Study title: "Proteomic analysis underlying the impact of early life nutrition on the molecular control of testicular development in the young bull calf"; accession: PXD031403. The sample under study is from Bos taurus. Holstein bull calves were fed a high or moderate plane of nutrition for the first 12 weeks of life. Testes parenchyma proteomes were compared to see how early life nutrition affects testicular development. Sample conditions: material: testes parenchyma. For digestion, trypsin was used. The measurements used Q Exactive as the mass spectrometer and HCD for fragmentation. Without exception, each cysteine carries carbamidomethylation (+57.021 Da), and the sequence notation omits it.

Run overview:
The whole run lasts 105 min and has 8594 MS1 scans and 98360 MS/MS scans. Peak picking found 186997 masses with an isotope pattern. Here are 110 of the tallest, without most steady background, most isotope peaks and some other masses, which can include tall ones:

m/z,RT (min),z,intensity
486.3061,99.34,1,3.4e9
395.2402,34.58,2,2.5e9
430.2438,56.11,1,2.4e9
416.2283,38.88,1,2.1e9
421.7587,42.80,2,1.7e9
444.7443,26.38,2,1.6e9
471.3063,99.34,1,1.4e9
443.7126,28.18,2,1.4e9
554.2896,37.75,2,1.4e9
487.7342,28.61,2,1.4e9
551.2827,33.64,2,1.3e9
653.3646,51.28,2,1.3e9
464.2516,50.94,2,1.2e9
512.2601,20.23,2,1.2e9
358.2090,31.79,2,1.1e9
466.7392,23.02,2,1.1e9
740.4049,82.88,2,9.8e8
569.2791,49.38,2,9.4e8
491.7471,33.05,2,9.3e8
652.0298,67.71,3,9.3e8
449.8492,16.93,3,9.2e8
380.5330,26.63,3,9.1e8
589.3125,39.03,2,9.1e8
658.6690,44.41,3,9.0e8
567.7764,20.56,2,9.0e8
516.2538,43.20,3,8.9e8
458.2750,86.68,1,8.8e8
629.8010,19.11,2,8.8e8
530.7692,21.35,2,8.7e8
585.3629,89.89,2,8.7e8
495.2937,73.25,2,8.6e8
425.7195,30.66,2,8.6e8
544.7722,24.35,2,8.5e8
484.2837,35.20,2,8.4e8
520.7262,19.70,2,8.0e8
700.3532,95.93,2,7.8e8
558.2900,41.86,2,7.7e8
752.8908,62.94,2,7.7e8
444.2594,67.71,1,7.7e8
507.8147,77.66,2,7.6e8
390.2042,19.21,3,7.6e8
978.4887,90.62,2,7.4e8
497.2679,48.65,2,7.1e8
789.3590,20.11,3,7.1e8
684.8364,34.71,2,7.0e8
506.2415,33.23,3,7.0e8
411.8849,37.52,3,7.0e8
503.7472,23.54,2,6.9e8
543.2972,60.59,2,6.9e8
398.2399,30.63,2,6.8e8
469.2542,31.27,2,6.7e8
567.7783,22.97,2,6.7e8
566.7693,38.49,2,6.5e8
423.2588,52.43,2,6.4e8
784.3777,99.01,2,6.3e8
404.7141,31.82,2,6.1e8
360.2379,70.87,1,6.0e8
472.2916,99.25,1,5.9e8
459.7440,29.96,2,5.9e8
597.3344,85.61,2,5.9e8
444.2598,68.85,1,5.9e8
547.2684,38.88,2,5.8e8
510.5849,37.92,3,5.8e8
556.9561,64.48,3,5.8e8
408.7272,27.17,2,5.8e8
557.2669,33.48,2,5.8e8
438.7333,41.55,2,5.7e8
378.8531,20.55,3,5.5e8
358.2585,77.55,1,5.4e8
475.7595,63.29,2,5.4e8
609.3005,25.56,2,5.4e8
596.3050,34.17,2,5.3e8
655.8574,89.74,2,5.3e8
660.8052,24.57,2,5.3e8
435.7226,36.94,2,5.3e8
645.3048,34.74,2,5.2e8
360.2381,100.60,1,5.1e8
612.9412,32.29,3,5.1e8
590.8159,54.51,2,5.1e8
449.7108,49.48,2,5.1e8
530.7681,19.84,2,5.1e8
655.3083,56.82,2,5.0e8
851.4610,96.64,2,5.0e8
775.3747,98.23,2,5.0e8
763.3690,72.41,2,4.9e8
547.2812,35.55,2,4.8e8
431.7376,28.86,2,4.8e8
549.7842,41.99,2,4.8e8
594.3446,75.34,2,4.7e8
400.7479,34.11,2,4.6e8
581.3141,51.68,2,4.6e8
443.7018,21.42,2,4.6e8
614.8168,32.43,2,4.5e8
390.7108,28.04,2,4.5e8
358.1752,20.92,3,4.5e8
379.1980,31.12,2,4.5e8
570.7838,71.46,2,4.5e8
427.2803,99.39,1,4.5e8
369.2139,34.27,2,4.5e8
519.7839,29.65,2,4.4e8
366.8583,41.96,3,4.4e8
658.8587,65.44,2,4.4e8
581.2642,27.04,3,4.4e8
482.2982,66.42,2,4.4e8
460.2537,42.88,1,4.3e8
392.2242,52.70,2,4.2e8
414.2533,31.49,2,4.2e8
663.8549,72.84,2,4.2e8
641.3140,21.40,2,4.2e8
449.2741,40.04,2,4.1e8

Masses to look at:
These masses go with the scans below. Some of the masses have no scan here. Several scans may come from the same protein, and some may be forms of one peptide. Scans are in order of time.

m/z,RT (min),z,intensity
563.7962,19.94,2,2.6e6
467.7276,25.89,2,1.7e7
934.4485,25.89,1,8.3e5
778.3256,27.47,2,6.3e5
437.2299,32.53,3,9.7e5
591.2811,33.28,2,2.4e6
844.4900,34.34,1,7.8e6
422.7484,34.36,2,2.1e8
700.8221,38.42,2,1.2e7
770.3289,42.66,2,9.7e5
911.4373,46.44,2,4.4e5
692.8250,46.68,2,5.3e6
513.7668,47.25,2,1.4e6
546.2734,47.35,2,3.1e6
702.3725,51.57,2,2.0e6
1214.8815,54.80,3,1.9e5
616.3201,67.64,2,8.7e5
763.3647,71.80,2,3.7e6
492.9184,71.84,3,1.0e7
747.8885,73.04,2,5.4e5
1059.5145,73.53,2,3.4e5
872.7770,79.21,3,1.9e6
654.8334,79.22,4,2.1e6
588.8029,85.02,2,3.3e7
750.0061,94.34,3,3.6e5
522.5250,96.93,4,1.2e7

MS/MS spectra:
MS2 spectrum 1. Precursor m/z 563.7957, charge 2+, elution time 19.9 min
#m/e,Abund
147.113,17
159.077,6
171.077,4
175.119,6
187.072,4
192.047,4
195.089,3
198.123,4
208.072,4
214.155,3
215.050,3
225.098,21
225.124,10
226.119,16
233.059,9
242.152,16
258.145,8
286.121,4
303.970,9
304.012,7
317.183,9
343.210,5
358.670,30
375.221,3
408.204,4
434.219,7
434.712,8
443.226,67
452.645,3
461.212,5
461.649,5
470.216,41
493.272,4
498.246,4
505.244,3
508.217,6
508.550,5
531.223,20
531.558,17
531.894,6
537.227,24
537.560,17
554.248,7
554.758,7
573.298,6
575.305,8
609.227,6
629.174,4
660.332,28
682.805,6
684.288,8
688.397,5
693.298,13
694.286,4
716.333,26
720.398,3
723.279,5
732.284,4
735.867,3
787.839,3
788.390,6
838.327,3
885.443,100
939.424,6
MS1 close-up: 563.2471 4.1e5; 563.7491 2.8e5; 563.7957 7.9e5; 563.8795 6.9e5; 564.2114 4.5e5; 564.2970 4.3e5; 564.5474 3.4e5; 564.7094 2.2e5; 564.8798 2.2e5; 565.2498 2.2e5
Best hit: LQPQSTEPAR
Confidence: very strong, 99%
Source protein: Hepatoma-derived growth factor-related protein 2 (HDGFL2, F1MT65)
Peak labels:
  175.119 y1
  214.155 a2
  225.124 b2-NH3
  242.152 b2
  343.210 y3
  434.219 y8-H2O²⁺
  434.712 y8-NH3²⁺
  443.226 y8²⁺
  498.246 y9-H2O²⁺
  573.298 y5
  660.332 y6
  788.390 y7
  885.443 y8

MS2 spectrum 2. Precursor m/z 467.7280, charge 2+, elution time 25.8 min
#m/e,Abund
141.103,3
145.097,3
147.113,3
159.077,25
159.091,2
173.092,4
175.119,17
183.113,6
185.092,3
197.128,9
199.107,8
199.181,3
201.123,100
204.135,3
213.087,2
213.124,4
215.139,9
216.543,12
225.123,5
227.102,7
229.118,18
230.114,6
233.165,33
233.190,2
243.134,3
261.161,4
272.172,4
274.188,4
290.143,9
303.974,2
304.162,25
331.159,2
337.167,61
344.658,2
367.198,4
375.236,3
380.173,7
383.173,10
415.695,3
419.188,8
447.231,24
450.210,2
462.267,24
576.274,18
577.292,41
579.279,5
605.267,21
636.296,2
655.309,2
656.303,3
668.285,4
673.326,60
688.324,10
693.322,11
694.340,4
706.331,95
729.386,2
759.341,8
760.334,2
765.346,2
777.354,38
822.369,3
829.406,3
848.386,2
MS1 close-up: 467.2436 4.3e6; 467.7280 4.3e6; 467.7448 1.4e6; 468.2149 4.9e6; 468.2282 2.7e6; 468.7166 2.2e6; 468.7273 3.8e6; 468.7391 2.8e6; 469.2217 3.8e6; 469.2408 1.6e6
Best hit: DLEDSTVR
Confidence: very strong, 99%
Source protein: IKBKB interacting protein (IKBIP, A0AAA9RXF3)
Peak labels:
  175.119 y1
  201.123 a2
  229.118 b2
  274.188 y2
  375.236 y3
  462.267 y4
  577.292 y5
  688.324 y6-H2O
  706.331 y6
  760.334 b7
Further peaks fit a co-eluting peptide: SAATWDER, 2+, precursor 468.22. Ions: b2 159.077, b3 230.114, y2 304.162, b4 331.159, y3 419.188, y4 605.267, y6 777.354, y7 848.386

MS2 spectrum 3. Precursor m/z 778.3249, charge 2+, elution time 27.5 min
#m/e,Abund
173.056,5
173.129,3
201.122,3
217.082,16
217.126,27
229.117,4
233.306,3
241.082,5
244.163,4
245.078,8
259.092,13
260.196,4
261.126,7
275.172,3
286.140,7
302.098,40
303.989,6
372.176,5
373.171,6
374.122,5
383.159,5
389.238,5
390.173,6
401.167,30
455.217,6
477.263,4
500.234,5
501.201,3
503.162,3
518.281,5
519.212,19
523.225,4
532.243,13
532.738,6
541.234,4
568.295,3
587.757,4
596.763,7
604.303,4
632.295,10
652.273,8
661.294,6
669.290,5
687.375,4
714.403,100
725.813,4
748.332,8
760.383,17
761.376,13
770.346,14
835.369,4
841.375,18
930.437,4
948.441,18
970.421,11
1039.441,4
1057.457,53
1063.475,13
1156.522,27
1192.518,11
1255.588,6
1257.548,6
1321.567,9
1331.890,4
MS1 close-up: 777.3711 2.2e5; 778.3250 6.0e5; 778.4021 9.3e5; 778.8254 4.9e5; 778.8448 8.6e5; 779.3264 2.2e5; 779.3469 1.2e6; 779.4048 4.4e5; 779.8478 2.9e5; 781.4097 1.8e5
Best hit: LRM[+15.9949]DSESLDEEES
Confidence: very strong, 99%
Source protein: Hepatoma-derived growth factor-related protein 2 (HDGFL2, F1MT65)
Peak labels:
  217.082 y2-H2O
  389.238 a3
  532.243 b9²⁺
  587.757 b10-H2O²⁺
  596.763 b10²⁺
  652.273 b11-H2O²⁺
  661.294 b11²⁺
  725.813 b12²⁺
  748.332 b6
  835.369 b7
  930.437 b8-H2O
  948.441 b8
  1063.475 b9
  1192.518 b10
  1321.567 b11

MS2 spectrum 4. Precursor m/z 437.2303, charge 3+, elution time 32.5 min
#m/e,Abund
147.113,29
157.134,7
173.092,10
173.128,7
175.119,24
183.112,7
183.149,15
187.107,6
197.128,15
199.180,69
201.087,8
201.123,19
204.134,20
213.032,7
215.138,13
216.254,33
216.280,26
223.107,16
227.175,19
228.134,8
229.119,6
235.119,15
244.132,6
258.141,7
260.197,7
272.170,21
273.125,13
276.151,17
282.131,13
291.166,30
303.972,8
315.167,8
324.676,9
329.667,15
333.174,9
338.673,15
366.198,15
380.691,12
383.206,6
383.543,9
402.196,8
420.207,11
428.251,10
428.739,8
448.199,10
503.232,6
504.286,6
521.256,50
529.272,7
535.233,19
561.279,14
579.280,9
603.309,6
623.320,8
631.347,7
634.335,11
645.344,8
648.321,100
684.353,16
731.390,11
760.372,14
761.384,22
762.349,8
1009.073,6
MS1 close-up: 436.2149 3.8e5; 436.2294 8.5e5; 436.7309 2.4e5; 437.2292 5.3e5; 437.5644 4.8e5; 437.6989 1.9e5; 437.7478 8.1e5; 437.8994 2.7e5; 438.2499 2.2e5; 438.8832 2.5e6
Best hit: GSPHSLPLTESGK
Confidence: very strong, 99%
Source protein: Disco interacting A (DIP2A, A0A3Q1MEE5)
Peak labels:
  147.113 y1
  187.107 y2-NH3
  204.134 y2
  291.166 y3
  329.667 b7-H2O²⁺
  338.673 b7²⁺
  366.198 y7²⁺
  402.196 y4-H2O
  420.207 y4
  448.199 b5-H2O
  521.256 y5
  561.279 b6-H2O
  579.280 b6
  634.335 y6
  731.390 y7

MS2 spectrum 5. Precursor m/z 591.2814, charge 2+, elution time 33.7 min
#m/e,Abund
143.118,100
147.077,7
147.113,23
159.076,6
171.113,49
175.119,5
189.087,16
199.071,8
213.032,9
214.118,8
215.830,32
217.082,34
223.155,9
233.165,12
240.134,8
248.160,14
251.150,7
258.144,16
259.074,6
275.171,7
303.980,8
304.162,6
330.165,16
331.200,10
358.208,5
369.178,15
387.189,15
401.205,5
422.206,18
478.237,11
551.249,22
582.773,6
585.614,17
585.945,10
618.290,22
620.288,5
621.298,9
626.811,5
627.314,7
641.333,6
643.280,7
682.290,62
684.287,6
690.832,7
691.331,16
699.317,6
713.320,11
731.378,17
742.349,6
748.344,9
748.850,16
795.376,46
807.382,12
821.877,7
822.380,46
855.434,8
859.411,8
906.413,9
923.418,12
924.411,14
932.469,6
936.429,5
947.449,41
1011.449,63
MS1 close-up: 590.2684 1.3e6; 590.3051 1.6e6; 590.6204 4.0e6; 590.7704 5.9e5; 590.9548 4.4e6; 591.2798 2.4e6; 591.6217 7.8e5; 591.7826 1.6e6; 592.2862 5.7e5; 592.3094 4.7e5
Best hit: AVSEIMEM[+15.9949]QK
Confidence: very strong, 99%
Source protein: IKBKB interacting protein (IKBIP, A0AAA9RXF3)
Peak labels:
  143.118 a2
  147.113 y1
  171.113 b2
  189.087 int. SE-CO
  199.071 int. SE-H2O
  217.082 int. SE
  240.134 b3-H2O
  258.144 b3
  275.171 y2
  330.165 int. SEI
  358.208 y3-CH4SO
  369.178 b4-H2O
  387.189 b4
  422.206 y3
  551.249 y4
  582.773 p-NH3²⁺
  618.290 y5-CH4SO
  682.290 y5
  731.378 y6-CH4SO
  742.349 b7-H2O
  795.376 y6
  906.413 y7-H2O
  924.411 y7
  947.449 y8-CH4SO
  1011.449 y8

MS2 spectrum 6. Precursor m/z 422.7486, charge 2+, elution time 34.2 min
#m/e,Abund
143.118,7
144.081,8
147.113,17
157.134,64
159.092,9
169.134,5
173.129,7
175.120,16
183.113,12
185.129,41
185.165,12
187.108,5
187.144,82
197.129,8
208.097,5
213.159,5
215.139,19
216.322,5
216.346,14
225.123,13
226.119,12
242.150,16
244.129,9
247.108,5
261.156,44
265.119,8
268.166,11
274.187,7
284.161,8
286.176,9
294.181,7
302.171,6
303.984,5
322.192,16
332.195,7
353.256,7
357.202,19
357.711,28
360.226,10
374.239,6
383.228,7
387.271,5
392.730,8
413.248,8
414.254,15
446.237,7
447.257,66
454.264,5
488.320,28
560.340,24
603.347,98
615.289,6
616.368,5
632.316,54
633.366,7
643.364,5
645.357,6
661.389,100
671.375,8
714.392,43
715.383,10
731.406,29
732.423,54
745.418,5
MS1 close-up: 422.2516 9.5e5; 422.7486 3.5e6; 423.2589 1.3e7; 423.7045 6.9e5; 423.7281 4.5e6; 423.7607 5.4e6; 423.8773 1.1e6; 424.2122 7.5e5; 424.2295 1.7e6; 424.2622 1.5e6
Best hit: LQDTLVR
Confidence: very strong, 99%
Source protein: Fibrinogen beta chain (FGB, P02676)
Peak labels:
  175.120 y1
  225.123 b2-NH3
  242.150 b2
  274.187 y2
  357.202 y6-H2O²⁺
  387.271 y3
  488.320 y4
  603.347 y5
  731.406 y6
Further peaks fit a co-eluting peptide: LATISVNK, 2+, precursor 423.26. Ions: y1 147.113, b2 185.129, y2 261.156, b3 286.176, y3 360.226, y4 447.257, y5 560.340, y6 661.389, y7 732.423

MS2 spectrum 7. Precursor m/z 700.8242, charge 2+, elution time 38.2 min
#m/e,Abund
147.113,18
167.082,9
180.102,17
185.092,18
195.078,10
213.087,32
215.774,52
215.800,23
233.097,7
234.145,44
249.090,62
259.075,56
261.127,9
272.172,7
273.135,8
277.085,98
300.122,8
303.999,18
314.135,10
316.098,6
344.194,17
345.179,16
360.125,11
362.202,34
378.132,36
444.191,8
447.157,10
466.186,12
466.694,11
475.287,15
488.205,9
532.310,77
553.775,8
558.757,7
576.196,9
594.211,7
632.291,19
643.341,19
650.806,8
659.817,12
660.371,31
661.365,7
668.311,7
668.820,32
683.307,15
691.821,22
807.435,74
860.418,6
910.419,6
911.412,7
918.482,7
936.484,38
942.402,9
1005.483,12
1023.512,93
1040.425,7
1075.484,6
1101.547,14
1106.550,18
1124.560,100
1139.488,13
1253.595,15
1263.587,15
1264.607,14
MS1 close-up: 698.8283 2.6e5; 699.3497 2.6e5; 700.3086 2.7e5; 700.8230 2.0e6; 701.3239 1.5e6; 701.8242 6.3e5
Best hit: M[+15.9949]ETSEFQGLQSK
Confidence: very strong, 99%
Source protein: IKBKB interacting protein (IKBIP, A0AAA9RXF3)
Peak labels:
  147.113 y1
  213.087 b2-CH4SO
  234.145 y2
  249.090 a2
  259.075 b2-H2O
  277.085 b2
  314.135 b3-CH4SO
  344.194 y3-H2O
  345.179 y3-NH3
  360.125 b3-H2O
  362.202 y3
  378.132 b3
  447.157 b4-H2O
  475.287 y4
  532.310 y5
  553.775 y10-H2O²⁺
  576.196 b5-H2O
  594.211 b5
  643.341 y6-NH3
  660.371 y6
  668.820 p-CH4SO²⁺
  691.821 p-H2O²⁺
  807.435 y7
  918.482 y8-H2O
  936.484 y8
  1023.512 y9
  1106.550 y10-H2O
  1124.560 y10
  1253.595 y11

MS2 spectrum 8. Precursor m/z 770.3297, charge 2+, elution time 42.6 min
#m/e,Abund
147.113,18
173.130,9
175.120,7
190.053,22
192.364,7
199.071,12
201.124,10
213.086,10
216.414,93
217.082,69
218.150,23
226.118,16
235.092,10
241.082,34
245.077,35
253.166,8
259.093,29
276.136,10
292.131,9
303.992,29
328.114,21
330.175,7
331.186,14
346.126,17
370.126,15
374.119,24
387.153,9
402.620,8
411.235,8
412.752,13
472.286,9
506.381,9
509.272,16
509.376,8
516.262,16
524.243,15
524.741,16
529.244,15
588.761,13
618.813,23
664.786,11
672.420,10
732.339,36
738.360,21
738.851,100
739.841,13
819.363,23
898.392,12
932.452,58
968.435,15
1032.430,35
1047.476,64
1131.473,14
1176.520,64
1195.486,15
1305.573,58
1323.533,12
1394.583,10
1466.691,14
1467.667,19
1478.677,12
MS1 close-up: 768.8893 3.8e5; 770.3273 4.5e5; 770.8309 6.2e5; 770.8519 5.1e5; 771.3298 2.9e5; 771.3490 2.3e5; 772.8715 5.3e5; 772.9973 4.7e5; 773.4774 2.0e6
Against scan 3, this peptide measures about 15.99 Da lighter. Shifted by that mass, divided by the ion's charge: that scan's b6 to 732.339, b7 to 819.363, b8 to 932.452, b9 to 1047.476, b9²⁺ to 524.243.
Best hit: LRMDSESLDEEES
Confidence: very strong, 99%
Source protein: Hepatoma-derived growth factor-related protein 2 (HDGFL2, F1MT65)
Peak labels:
  217.082 y2-H2O
  235.092 y2
  253.166 b2-NH3
  346.126 y3-H2O
  374.119 int. DEE
  516.262 b4
  524.243 b9²⁺
  524.741 b9²⁺ isotope
  588.761 b10²⁺
  732.339 b6
  819.363 b7
  932.452 b8
  1047.476 b9
  1176.520 b10
  1305.573 b11

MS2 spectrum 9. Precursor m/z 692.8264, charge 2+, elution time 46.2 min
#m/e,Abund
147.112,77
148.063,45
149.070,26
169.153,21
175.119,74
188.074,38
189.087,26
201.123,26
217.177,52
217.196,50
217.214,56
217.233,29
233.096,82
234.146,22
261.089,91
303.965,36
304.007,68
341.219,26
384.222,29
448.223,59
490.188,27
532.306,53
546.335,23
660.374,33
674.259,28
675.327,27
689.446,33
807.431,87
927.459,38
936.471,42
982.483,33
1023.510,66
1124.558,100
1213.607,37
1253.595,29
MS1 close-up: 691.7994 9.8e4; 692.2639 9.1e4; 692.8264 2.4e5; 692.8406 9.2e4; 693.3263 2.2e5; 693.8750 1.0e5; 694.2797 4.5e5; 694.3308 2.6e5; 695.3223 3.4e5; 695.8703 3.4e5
Relative to scan 7, this peptide measures about 16.00 Da lighter. The peaks in common include that scan's y2, y5, y6, y7, y8, y9, y10 and y11. Moved by the same mass: scan 7's b2 to 261.089.
Best hit: METSEFQGLQSK
Confidence: very strong, 99%
Source protein: IKBKB interacting protein (IKBIP, A0AAA9RXF3)
Peak labels:
  147.112 y1
  189.087 int. TS
  233.096 a2
  234.146 y2
  261.089 b2
  532.306 y5
  660.374 y6
  807.431 y7
  936.471 y8
  1023.510 y9
  1124.558 y10
  1253.595 y11

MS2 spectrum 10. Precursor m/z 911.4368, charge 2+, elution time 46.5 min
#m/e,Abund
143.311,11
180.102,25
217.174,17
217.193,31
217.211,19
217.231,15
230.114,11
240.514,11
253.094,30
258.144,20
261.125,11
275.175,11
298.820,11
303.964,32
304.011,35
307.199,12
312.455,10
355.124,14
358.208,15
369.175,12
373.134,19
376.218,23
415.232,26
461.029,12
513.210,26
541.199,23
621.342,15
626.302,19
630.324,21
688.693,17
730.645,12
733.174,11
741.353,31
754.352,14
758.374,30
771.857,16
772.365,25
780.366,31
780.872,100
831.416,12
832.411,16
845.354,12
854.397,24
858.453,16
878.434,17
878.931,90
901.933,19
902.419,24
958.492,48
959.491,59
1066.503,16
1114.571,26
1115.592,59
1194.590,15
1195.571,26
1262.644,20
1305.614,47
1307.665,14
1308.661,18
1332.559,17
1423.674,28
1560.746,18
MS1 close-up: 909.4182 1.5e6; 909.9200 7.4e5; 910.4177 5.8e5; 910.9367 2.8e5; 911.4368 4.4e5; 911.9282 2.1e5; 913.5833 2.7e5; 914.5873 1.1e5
Best hit: IM[+15.9949]HDIQTSEEMLTQK via the M+2 peak
Confidence: very strong, 99%
Source protein: IKBKB interacting protein (IKBIP, A0AAA9RXF3)
Peak labels:
  258.144 y2-NH3
  261.125 b2
  275.175 y2
  358.208 y3-H2O
  376.218 y3
  513.210 b4
  626.302 b5
  754.352 b6
  771.857 y13-NH3²⁺
  772.365 y13-NH3²⁺ isotope
  780.366 y13²⁺
  780.872 y13²⁺ isotope
  878.434 y7
  901.933 p-NH3²⁺
  1066.503 y9
  1194.590 y10
  1307.665 y11
  1308.661 y11 isotope

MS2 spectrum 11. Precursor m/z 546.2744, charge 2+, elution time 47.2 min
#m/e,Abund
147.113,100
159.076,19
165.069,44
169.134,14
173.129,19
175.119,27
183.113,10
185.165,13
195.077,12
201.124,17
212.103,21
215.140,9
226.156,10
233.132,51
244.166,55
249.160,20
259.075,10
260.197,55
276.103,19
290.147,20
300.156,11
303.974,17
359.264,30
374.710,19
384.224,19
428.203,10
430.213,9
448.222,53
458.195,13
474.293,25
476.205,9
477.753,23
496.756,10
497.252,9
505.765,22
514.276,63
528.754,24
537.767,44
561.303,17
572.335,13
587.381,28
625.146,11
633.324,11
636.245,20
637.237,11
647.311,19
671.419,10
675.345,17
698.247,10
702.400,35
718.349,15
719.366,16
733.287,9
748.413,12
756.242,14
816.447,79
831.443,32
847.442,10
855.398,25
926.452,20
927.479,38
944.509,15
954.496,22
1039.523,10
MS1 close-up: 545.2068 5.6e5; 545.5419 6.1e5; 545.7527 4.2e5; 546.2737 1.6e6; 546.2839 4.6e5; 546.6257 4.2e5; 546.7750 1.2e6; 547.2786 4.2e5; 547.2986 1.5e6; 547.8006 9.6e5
Best hit: M[+15.9949]QNDLDVLK
Confidence: very strong, 99%
Source protein: IKBKB interacting protein (IKBIP, A0AAA9RXF3)
Peak labels:
  147.113 y1
  212.103 b2-CH4SO
  259.075 b2-NH3
  260.197 y2
  276.103 b2
  359.264 y3
  474.293 y4
  514.276 p-CH4SO²⁺
  537.767 p-NH3²⁺
  587.381 y5
  702.400 y6
  733.287 b6
  816.447 y7
  927.479 y8-NH3
  944.509 y8

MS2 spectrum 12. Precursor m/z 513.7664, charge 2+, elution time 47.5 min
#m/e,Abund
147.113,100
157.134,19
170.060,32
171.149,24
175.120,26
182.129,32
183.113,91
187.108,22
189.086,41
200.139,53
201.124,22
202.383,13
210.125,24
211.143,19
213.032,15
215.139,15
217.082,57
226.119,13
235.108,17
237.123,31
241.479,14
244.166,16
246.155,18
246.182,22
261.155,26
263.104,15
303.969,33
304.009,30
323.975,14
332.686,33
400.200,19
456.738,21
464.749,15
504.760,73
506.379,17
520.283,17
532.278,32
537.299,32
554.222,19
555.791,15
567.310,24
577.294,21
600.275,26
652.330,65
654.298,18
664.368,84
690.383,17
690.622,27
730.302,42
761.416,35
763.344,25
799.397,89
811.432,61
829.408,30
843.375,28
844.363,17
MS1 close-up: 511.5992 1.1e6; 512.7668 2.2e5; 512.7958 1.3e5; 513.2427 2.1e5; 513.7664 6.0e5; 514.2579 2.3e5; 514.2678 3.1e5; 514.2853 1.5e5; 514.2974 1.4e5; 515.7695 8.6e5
Best hit: no reliable match

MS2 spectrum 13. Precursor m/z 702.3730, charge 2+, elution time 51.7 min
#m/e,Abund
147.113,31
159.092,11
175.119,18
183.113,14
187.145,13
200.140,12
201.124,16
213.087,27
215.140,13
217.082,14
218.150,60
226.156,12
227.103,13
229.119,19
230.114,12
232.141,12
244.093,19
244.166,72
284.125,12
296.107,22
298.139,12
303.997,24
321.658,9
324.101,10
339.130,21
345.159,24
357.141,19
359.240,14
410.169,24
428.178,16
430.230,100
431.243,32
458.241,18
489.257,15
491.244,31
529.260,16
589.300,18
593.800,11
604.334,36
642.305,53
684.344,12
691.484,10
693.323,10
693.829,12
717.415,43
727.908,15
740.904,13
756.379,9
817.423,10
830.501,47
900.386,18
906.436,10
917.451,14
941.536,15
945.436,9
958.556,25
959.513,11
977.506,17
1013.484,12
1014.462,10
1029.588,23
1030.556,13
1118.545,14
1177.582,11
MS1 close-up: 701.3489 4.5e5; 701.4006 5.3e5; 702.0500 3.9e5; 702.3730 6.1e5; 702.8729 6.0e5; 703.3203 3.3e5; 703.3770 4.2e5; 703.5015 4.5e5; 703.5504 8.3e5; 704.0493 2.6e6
Best hit: EGSTAQLIINTEK
Confidence: very strong, 99%
Source protein: AP-3 complex subunit beta-1 (AP3B1, Q32PG1)
Peak labels:
  147.113 y1
  357.141 b4-H2O
  428.178 b5-H2O
  491.244 y4
  604.334 y5
  717.415 y6
  830.501 y7
  941.536 y8-NH3
  958.556 y8
  1029.588 y9

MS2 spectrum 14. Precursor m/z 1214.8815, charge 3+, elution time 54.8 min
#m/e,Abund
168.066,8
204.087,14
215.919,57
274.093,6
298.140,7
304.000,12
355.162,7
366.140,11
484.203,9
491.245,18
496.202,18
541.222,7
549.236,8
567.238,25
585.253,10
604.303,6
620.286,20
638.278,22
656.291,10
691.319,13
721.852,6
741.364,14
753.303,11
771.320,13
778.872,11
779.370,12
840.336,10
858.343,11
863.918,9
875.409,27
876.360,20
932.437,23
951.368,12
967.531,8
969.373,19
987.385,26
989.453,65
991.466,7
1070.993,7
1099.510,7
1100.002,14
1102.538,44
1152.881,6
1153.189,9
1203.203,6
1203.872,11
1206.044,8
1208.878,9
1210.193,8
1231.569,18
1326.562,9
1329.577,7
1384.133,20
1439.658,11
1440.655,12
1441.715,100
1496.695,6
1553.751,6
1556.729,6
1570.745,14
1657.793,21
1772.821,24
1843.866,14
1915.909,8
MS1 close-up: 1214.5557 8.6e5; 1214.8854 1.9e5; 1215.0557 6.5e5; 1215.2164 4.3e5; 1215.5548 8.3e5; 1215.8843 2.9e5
Best hit: GESTEDKEPEQVQNSEEGLGGGSSEDLLHNDTVR
Confidence: weak, 60%
Source protein: Hepatoma-derived growth factor-related protein 2 (HDGFL2, F1MT65), if the peptide is right
Peak labels:
  604.303 y5
  656.291 b12-H2O²⁺
  721.852 y13²⁺
  741.364 y6
  778.872 y15²⁺
  779.370 y15²⁺ isotope
  858.343 b8-H2O
  863.918 y17²⁺
  876.360 b8
  967.531 y8
  1208.878 p-H2O³⁺
  1329.577 b12
  1384.133 y26²⁺
  1439.658 y27-H2O²⁺
  1556.729 y15

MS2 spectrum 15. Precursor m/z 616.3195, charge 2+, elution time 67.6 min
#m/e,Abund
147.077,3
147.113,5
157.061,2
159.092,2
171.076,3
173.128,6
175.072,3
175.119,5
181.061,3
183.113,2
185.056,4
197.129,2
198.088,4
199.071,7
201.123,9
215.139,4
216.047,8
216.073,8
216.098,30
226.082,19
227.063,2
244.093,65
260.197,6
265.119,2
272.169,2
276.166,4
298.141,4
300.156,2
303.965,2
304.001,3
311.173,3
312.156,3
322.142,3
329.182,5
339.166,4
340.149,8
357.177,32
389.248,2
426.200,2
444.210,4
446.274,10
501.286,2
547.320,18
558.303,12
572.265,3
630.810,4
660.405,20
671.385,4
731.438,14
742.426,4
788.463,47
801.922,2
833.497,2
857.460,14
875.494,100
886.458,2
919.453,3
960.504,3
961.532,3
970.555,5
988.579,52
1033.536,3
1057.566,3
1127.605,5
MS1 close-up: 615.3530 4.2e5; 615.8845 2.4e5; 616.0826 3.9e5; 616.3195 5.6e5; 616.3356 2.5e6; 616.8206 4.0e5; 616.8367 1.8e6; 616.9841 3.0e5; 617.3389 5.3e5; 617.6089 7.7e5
Best hit: SSSLDALGPAWK
Confidence: very strong, 99%
Source protein: Uncharacterized protein C1orf198 homolog (Q58CU6)
Peak labels:
  147.077 a2
  147.113 y1
  157.061 b2-H2O
  159.092 immonium W
  175.072 b2
  244.093 b3-H2O
  300.156 int. LDA
  357.177 b4-H2O
  501.286 y4
  558.303 y5
  671.385 y6
  742.426 y7
  857.460 y8
  1057.566 y10
Further peaks fit a co-eluting peptide: NELSGALTGLTR, 2+, precursor 616.34. Ions: y1 175.119, y2 276.166, y3 389.248, b4 444.210, y4 446.274, y5 547.320, b6 572.265, y6 660.405, y7 731.438, y8 788.463, y9 875.494, y10 988.579

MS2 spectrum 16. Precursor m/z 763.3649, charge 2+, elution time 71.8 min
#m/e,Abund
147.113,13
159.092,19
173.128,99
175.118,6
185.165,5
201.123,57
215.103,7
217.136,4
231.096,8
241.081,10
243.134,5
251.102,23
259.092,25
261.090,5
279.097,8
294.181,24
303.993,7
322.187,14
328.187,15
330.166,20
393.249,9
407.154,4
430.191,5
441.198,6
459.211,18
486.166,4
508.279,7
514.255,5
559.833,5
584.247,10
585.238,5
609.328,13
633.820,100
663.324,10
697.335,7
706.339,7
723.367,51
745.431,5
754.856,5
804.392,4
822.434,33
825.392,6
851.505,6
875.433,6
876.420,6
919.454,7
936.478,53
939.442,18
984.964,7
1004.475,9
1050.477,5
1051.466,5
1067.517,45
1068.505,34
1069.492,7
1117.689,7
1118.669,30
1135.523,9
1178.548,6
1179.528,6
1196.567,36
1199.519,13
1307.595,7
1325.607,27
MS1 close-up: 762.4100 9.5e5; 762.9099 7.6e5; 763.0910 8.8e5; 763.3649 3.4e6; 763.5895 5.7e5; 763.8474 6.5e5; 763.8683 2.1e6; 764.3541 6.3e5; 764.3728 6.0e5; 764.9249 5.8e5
Best hit: SLEEMNVNTDVFK
Confidence: very strong, 99%
Source protein: IKBKB interacting protein (IKBIP, A0AAA9RXF3)
Peak labels:
  147.113 y1
  173.128 a2
  201.123 b2
  231.096 int. EE-CO
  241.081 int. EE-H2O
  243.134 int. LE
  259.092 int. EE
  261.090 int. EM
  294.181 y2
  330.166 b3
  393.249 y3
  430.191 int. VNTD
  441.198 b4-H2O
  459.211 b4
  508.279 y4
  609.328 y5
  706.339 y6-NH3
  723.367 y6
  754.856 p-NH3²⁺
  822.434 y7
  919.454 y8-NH3
  936.478 y8
  1067.517 y9
  1178.548 y10-H2O
  1179.528 y10-NH3
  1196.567 y10
  1307.595 y11-H2O
  1325.607 y11
Further peaks fit a co-eluting peptide: VDIMENQIM[+15.9949]DFR, 2+, precursor 763.85. Ions: y1 175.118, b2 215.103, y2 322.187, b3 328.187, y4 584.247, y5 697.335, y6 825.392, y9 1199.519

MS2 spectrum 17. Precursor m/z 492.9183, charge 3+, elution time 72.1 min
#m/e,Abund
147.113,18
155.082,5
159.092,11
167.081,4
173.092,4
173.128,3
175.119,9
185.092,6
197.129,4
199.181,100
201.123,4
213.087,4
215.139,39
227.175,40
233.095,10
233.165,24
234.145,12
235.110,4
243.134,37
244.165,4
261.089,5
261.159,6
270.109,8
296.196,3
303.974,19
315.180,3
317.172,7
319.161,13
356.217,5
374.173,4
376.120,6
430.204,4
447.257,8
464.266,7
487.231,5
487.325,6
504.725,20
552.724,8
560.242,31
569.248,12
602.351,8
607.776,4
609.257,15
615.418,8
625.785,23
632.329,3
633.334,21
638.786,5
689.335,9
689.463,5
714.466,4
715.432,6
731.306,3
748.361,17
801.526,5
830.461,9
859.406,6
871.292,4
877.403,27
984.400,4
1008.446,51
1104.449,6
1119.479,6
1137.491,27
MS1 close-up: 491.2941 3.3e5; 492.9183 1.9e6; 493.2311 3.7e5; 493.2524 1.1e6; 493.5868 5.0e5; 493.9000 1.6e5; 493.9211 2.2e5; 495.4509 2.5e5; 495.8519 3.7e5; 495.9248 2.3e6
Best hit: LLIEMEDWKGDK
Confidence: very strong, 99%
Source protein: Fibrinogen beta chain (FGB, P02676)
Peak labels:
  147.113 y1
  159.092 immonium W
  199.181 a2
  215.139 int. IE-CO
  227.175 b2
  233.095 int. EM-CO
  243.134 int. IE
  261.089 int. EM
  315.180 int. WK
  317.172 y5²⁺
  319.161 y3
  356.217 int. LIE
  374.173 int. IEM
  376.120 int. MED
  430.204 y7-H2O²⁺
  447.257 y4
  487.231 int. DWKG
  504.725 y8²⁺
  560.242 y9-H2O²⁺
  569.248 y9²⁺
  625.785 y10²⁺
  633.334 y5
  748.361 y6
  877.403 y7
  1008.446 y8
  1119.479 y9-H2O
  1137.491 y9

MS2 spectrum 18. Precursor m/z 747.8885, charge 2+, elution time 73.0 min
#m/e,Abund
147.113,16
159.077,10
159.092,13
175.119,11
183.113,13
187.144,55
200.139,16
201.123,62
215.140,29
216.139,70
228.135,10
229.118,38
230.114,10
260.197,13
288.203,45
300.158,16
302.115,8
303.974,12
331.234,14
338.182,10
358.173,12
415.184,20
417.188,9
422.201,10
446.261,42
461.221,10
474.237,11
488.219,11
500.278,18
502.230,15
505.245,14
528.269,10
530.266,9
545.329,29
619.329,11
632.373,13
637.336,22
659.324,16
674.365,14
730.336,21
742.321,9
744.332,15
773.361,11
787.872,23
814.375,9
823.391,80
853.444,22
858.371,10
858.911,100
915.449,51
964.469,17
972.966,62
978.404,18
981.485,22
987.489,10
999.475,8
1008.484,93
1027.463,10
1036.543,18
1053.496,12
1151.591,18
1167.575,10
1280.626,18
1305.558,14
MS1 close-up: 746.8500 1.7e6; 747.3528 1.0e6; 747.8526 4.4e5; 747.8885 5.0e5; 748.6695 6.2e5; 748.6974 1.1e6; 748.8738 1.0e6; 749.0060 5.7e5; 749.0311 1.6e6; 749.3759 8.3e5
Best hit: TLEGIQYDN[+0.9840]SILK
Confidence: moderate, 65%
Source protein: IKBKB interacting protein (IKBIP, A0AAA9RXF3), if the peptide is right
Peak labels:
  147.113 y1
  187.144 a2
  215.140 b2
  260.197 y2
  853.444 y7
  964.469 y8-NH3
  981.485 y8
  1151.591 y10
  1280.626 y11

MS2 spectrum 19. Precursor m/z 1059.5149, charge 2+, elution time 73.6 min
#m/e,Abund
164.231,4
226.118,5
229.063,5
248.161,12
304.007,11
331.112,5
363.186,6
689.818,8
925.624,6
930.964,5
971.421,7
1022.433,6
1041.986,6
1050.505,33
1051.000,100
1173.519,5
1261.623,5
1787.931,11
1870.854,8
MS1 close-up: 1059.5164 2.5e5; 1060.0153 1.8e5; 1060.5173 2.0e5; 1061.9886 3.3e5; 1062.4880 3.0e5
Best hit: QEEEDLLRVEEQLGSDTK
Confidence: weak, 60%
Source protein: IKBKB interacting protein (IKBIP, A0AAA9RXF3), if the peptide is right
Peak labels:
  248.161 y2
  363.186 y3
  930.964 y16²⁺
  1050.505 p-H2O²⁺
  1051.000 p-NH3²⁺
  1261.623 y11
  1870.854 b16

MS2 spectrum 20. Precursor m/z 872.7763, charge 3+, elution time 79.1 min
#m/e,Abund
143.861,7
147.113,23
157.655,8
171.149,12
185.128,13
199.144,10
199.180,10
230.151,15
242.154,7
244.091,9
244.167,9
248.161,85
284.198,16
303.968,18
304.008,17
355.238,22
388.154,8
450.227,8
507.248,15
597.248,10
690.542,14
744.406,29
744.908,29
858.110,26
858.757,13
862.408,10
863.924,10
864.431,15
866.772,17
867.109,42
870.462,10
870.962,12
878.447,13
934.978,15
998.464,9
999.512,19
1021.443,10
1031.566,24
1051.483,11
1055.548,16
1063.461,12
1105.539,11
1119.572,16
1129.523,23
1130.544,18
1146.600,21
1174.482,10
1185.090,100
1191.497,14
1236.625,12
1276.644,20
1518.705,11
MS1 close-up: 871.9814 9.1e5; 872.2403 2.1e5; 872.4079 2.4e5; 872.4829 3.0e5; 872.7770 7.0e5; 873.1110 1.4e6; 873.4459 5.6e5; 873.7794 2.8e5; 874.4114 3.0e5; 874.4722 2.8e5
Best hit: TIQRQEEEDLLRVEEQLGSDTK
Confidence: strong, 90%
Source protein: IKBKB interacting protein (IKBIP, A0AAA9RXF3)
Peak labels:
  147.113 y1
  230.151 y2-H2O
  248.161 y2
  450.227 y4
  507.248 y5
  744.406 y13²⁺
  744.908 y13²⁺ isotope
  866.772 p-H2O³⁺
  867.109 p-NH3³⁺
  870.462 b14²⁺
  870.962 b14²⁺ isotope
  934.978 b15²⁺
  1055.548 b17²⁺
  1105.539 y10
  1129.523 b9
  1185.090 b20²⁺

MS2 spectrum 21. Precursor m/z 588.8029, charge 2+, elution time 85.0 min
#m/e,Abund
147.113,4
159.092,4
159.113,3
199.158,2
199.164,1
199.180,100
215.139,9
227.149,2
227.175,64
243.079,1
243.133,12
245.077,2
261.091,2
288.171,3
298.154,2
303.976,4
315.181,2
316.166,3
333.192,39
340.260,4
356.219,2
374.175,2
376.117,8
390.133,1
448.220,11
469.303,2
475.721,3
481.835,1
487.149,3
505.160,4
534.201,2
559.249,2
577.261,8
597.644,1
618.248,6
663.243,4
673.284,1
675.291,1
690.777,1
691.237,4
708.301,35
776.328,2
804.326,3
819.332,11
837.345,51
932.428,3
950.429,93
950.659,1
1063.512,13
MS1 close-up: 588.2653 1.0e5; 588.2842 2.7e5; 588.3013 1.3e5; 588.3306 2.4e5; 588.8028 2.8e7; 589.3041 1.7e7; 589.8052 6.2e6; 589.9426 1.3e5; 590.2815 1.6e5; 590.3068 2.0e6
Compared with scan 17, this peptide measures about 300.14 Da lighter. Recurring here: that scan's b2 and y1. Shifted by that mass: scan 17's y5 to 333.192 (y2 here), y6 to 448.220 (y3 here), y7 to 577.261 (y4 here), y8 to 708.301 (y5 here), y9 to 837.345 (y6 here).
Best hit: LLIEMEDWK
Confidence: very strong, 99%
Source protein: Fibrinogen beta chain (FGB, P02676)
Peak labels:
  147.113 y1
  159.092 immonium W
  199.180 a2
  215.139 int. IE-CO
  227.175 b2
  243.079 int. EM-H2O
  243.133 int. IE
  245.077 int. ED
  261.091 int. EM
  315.181 y2-H2O
  316.166 y2-NH3
  333.192 y2
  340.260 b3
  356.219 int. LIE
  374.175 int. IEM
  376.117 int. MED
  390.133 int. EME
  448.220 y3
  469.303 b4
  475.721 y7²⁺
  505.160 int. EMED
  559.249 y4-H2O
  577.261 y4
  708.301 y5
  819.332 y6-H2O
  837.345 y6
  950.429 y7
  1063.512 y8

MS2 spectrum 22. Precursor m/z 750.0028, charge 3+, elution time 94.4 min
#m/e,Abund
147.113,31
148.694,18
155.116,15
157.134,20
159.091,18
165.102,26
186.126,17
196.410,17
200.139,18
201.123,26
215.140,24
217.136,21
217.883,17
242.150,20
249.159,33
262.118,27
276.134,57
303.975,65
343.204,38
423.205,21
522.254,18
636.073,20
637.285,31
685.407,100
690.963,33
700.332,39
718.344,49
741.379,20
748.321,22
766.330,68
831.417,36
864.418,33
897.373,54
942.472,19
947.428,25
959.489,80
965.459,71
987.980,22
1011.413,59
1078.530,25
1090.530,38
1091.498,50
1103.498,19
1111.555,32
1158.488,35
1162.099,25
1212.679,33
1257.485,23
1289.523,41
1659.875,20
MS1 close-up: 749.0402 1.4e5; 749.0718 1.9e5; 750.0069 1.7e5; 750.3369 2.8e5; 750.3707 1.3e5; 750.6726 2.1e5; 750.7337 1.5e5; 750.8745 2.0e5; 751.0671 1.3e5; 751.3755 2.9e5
Best hit: KMEDLTLQMFNMEDDM[+15.9949]LK
Confidence: very strong, 99%
Source protein: IKBKB interacting protein (IKBIP, A0AAA9RXF3)
Peak labels:
  147.113 y1
  522.254 y4
  637.285 y5
  700.332 b6-H2O
  718.344 b6
  748.321 y6-H2O
  766.330 y6
  897.373 y7
  959.489 b8
  1011.413 y8
  1090.530 b9
  1158.488 y9
  1289.523 y10

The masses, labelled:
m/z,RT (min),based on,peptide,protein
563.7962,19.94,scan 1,LQPQSTEPAR,HDGFL2
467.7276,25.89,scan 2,DLEDSTVR,IKBIP
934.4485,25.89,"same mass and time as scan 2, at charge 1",DLEDSTVR,IKBIP
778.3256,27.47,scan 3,LRM[+15.9949]DSESLDEEES,HDGFL2
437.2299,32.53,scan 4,GSPHSLPLTESGK,DIP2A
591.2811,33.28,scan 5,AVSEIMEM[+15.9949]QK,IKBIP
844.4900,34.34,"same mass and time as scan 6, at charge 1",LQDTLVR,FGB
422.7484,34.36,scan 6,LQDTLVR,FGB
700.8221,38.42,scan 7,M[+15.9949]ETSEFQGLQSK,IKBIP
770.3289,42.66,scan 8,LRMDSESLDEEES,HDGFL2
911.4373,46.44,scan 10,IM[+15.9949]HDIQTSEEMLTQK via the M+2 peak,IKBIP
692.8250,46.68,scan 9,METSEFQGLQSK,IKBIP
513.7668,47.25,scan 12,unknown,-
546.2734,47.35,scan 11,M[+15.9949]QNDLDVLK,IKBIP
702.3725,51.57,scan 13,EGSTAQLIINTEK,AP3B1
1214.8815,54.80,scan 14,GESTEDKEPEQVQNSEEGLGGGSSEDLLHNDTVR (uncertain),"HDGFL2, if the peptide is right"
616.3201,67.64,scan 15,SSSLDALGPAWK,Uncharacterized protein C1orf198 homolog (Q58CU6)
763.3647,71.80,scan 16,SLEEMNVNTDVFK,IKBIP
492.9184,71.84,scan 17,LLIEMEDWKGDK,FGB
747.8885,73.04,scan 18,TLEGIQYDN[+0.9840]SILK (uncertain),"IKBIP, if the peptide is right"
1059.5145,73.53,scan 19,QEEEDLLRVEEQLGSDTK (uncertain),"IKBIP, if the peptide is right"
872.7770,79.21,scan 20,TIQRQEEEDLLRVEEQLGSDTK,IKBIP
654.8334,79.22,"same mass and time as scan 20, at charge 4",TIQRQEEEDLLRVEEQLGSDTK,IKBIP
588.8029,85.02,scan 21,LLIEMEDWK,FGB
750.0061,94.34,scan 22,KMEDLTLQMFNMEDDM[+15.9949]LK,IKBIP
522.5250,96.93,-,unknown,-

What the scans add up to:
- Scans 1, 3 and 8: 2 peptides of Hepatoma-derived growth factor-related protein 2 (HDGFL2, F1MT65). These scans cover residues 415-424 and 661-673 of its 673 residues. Scan 14 may belong here too.
- Scans 2, 5, 7, 9, 10, 11, 16, 20 and 22: 8 peptides of IKBKB interacting protein (IKBIP, A0AAA9RXF3). These scans cover residues 99-110, 148-162, 180-192, 222-229, 233-254, 314-341 and 355-363 of its 395 residues. Scans 18 and 19 may belong here too.
- Scans 6, 17 and 21: 3 peptides of Fibrinogen beta chain (FGB, P02676). These scans cover residues 89-95 and 317-328 of its 468 residues.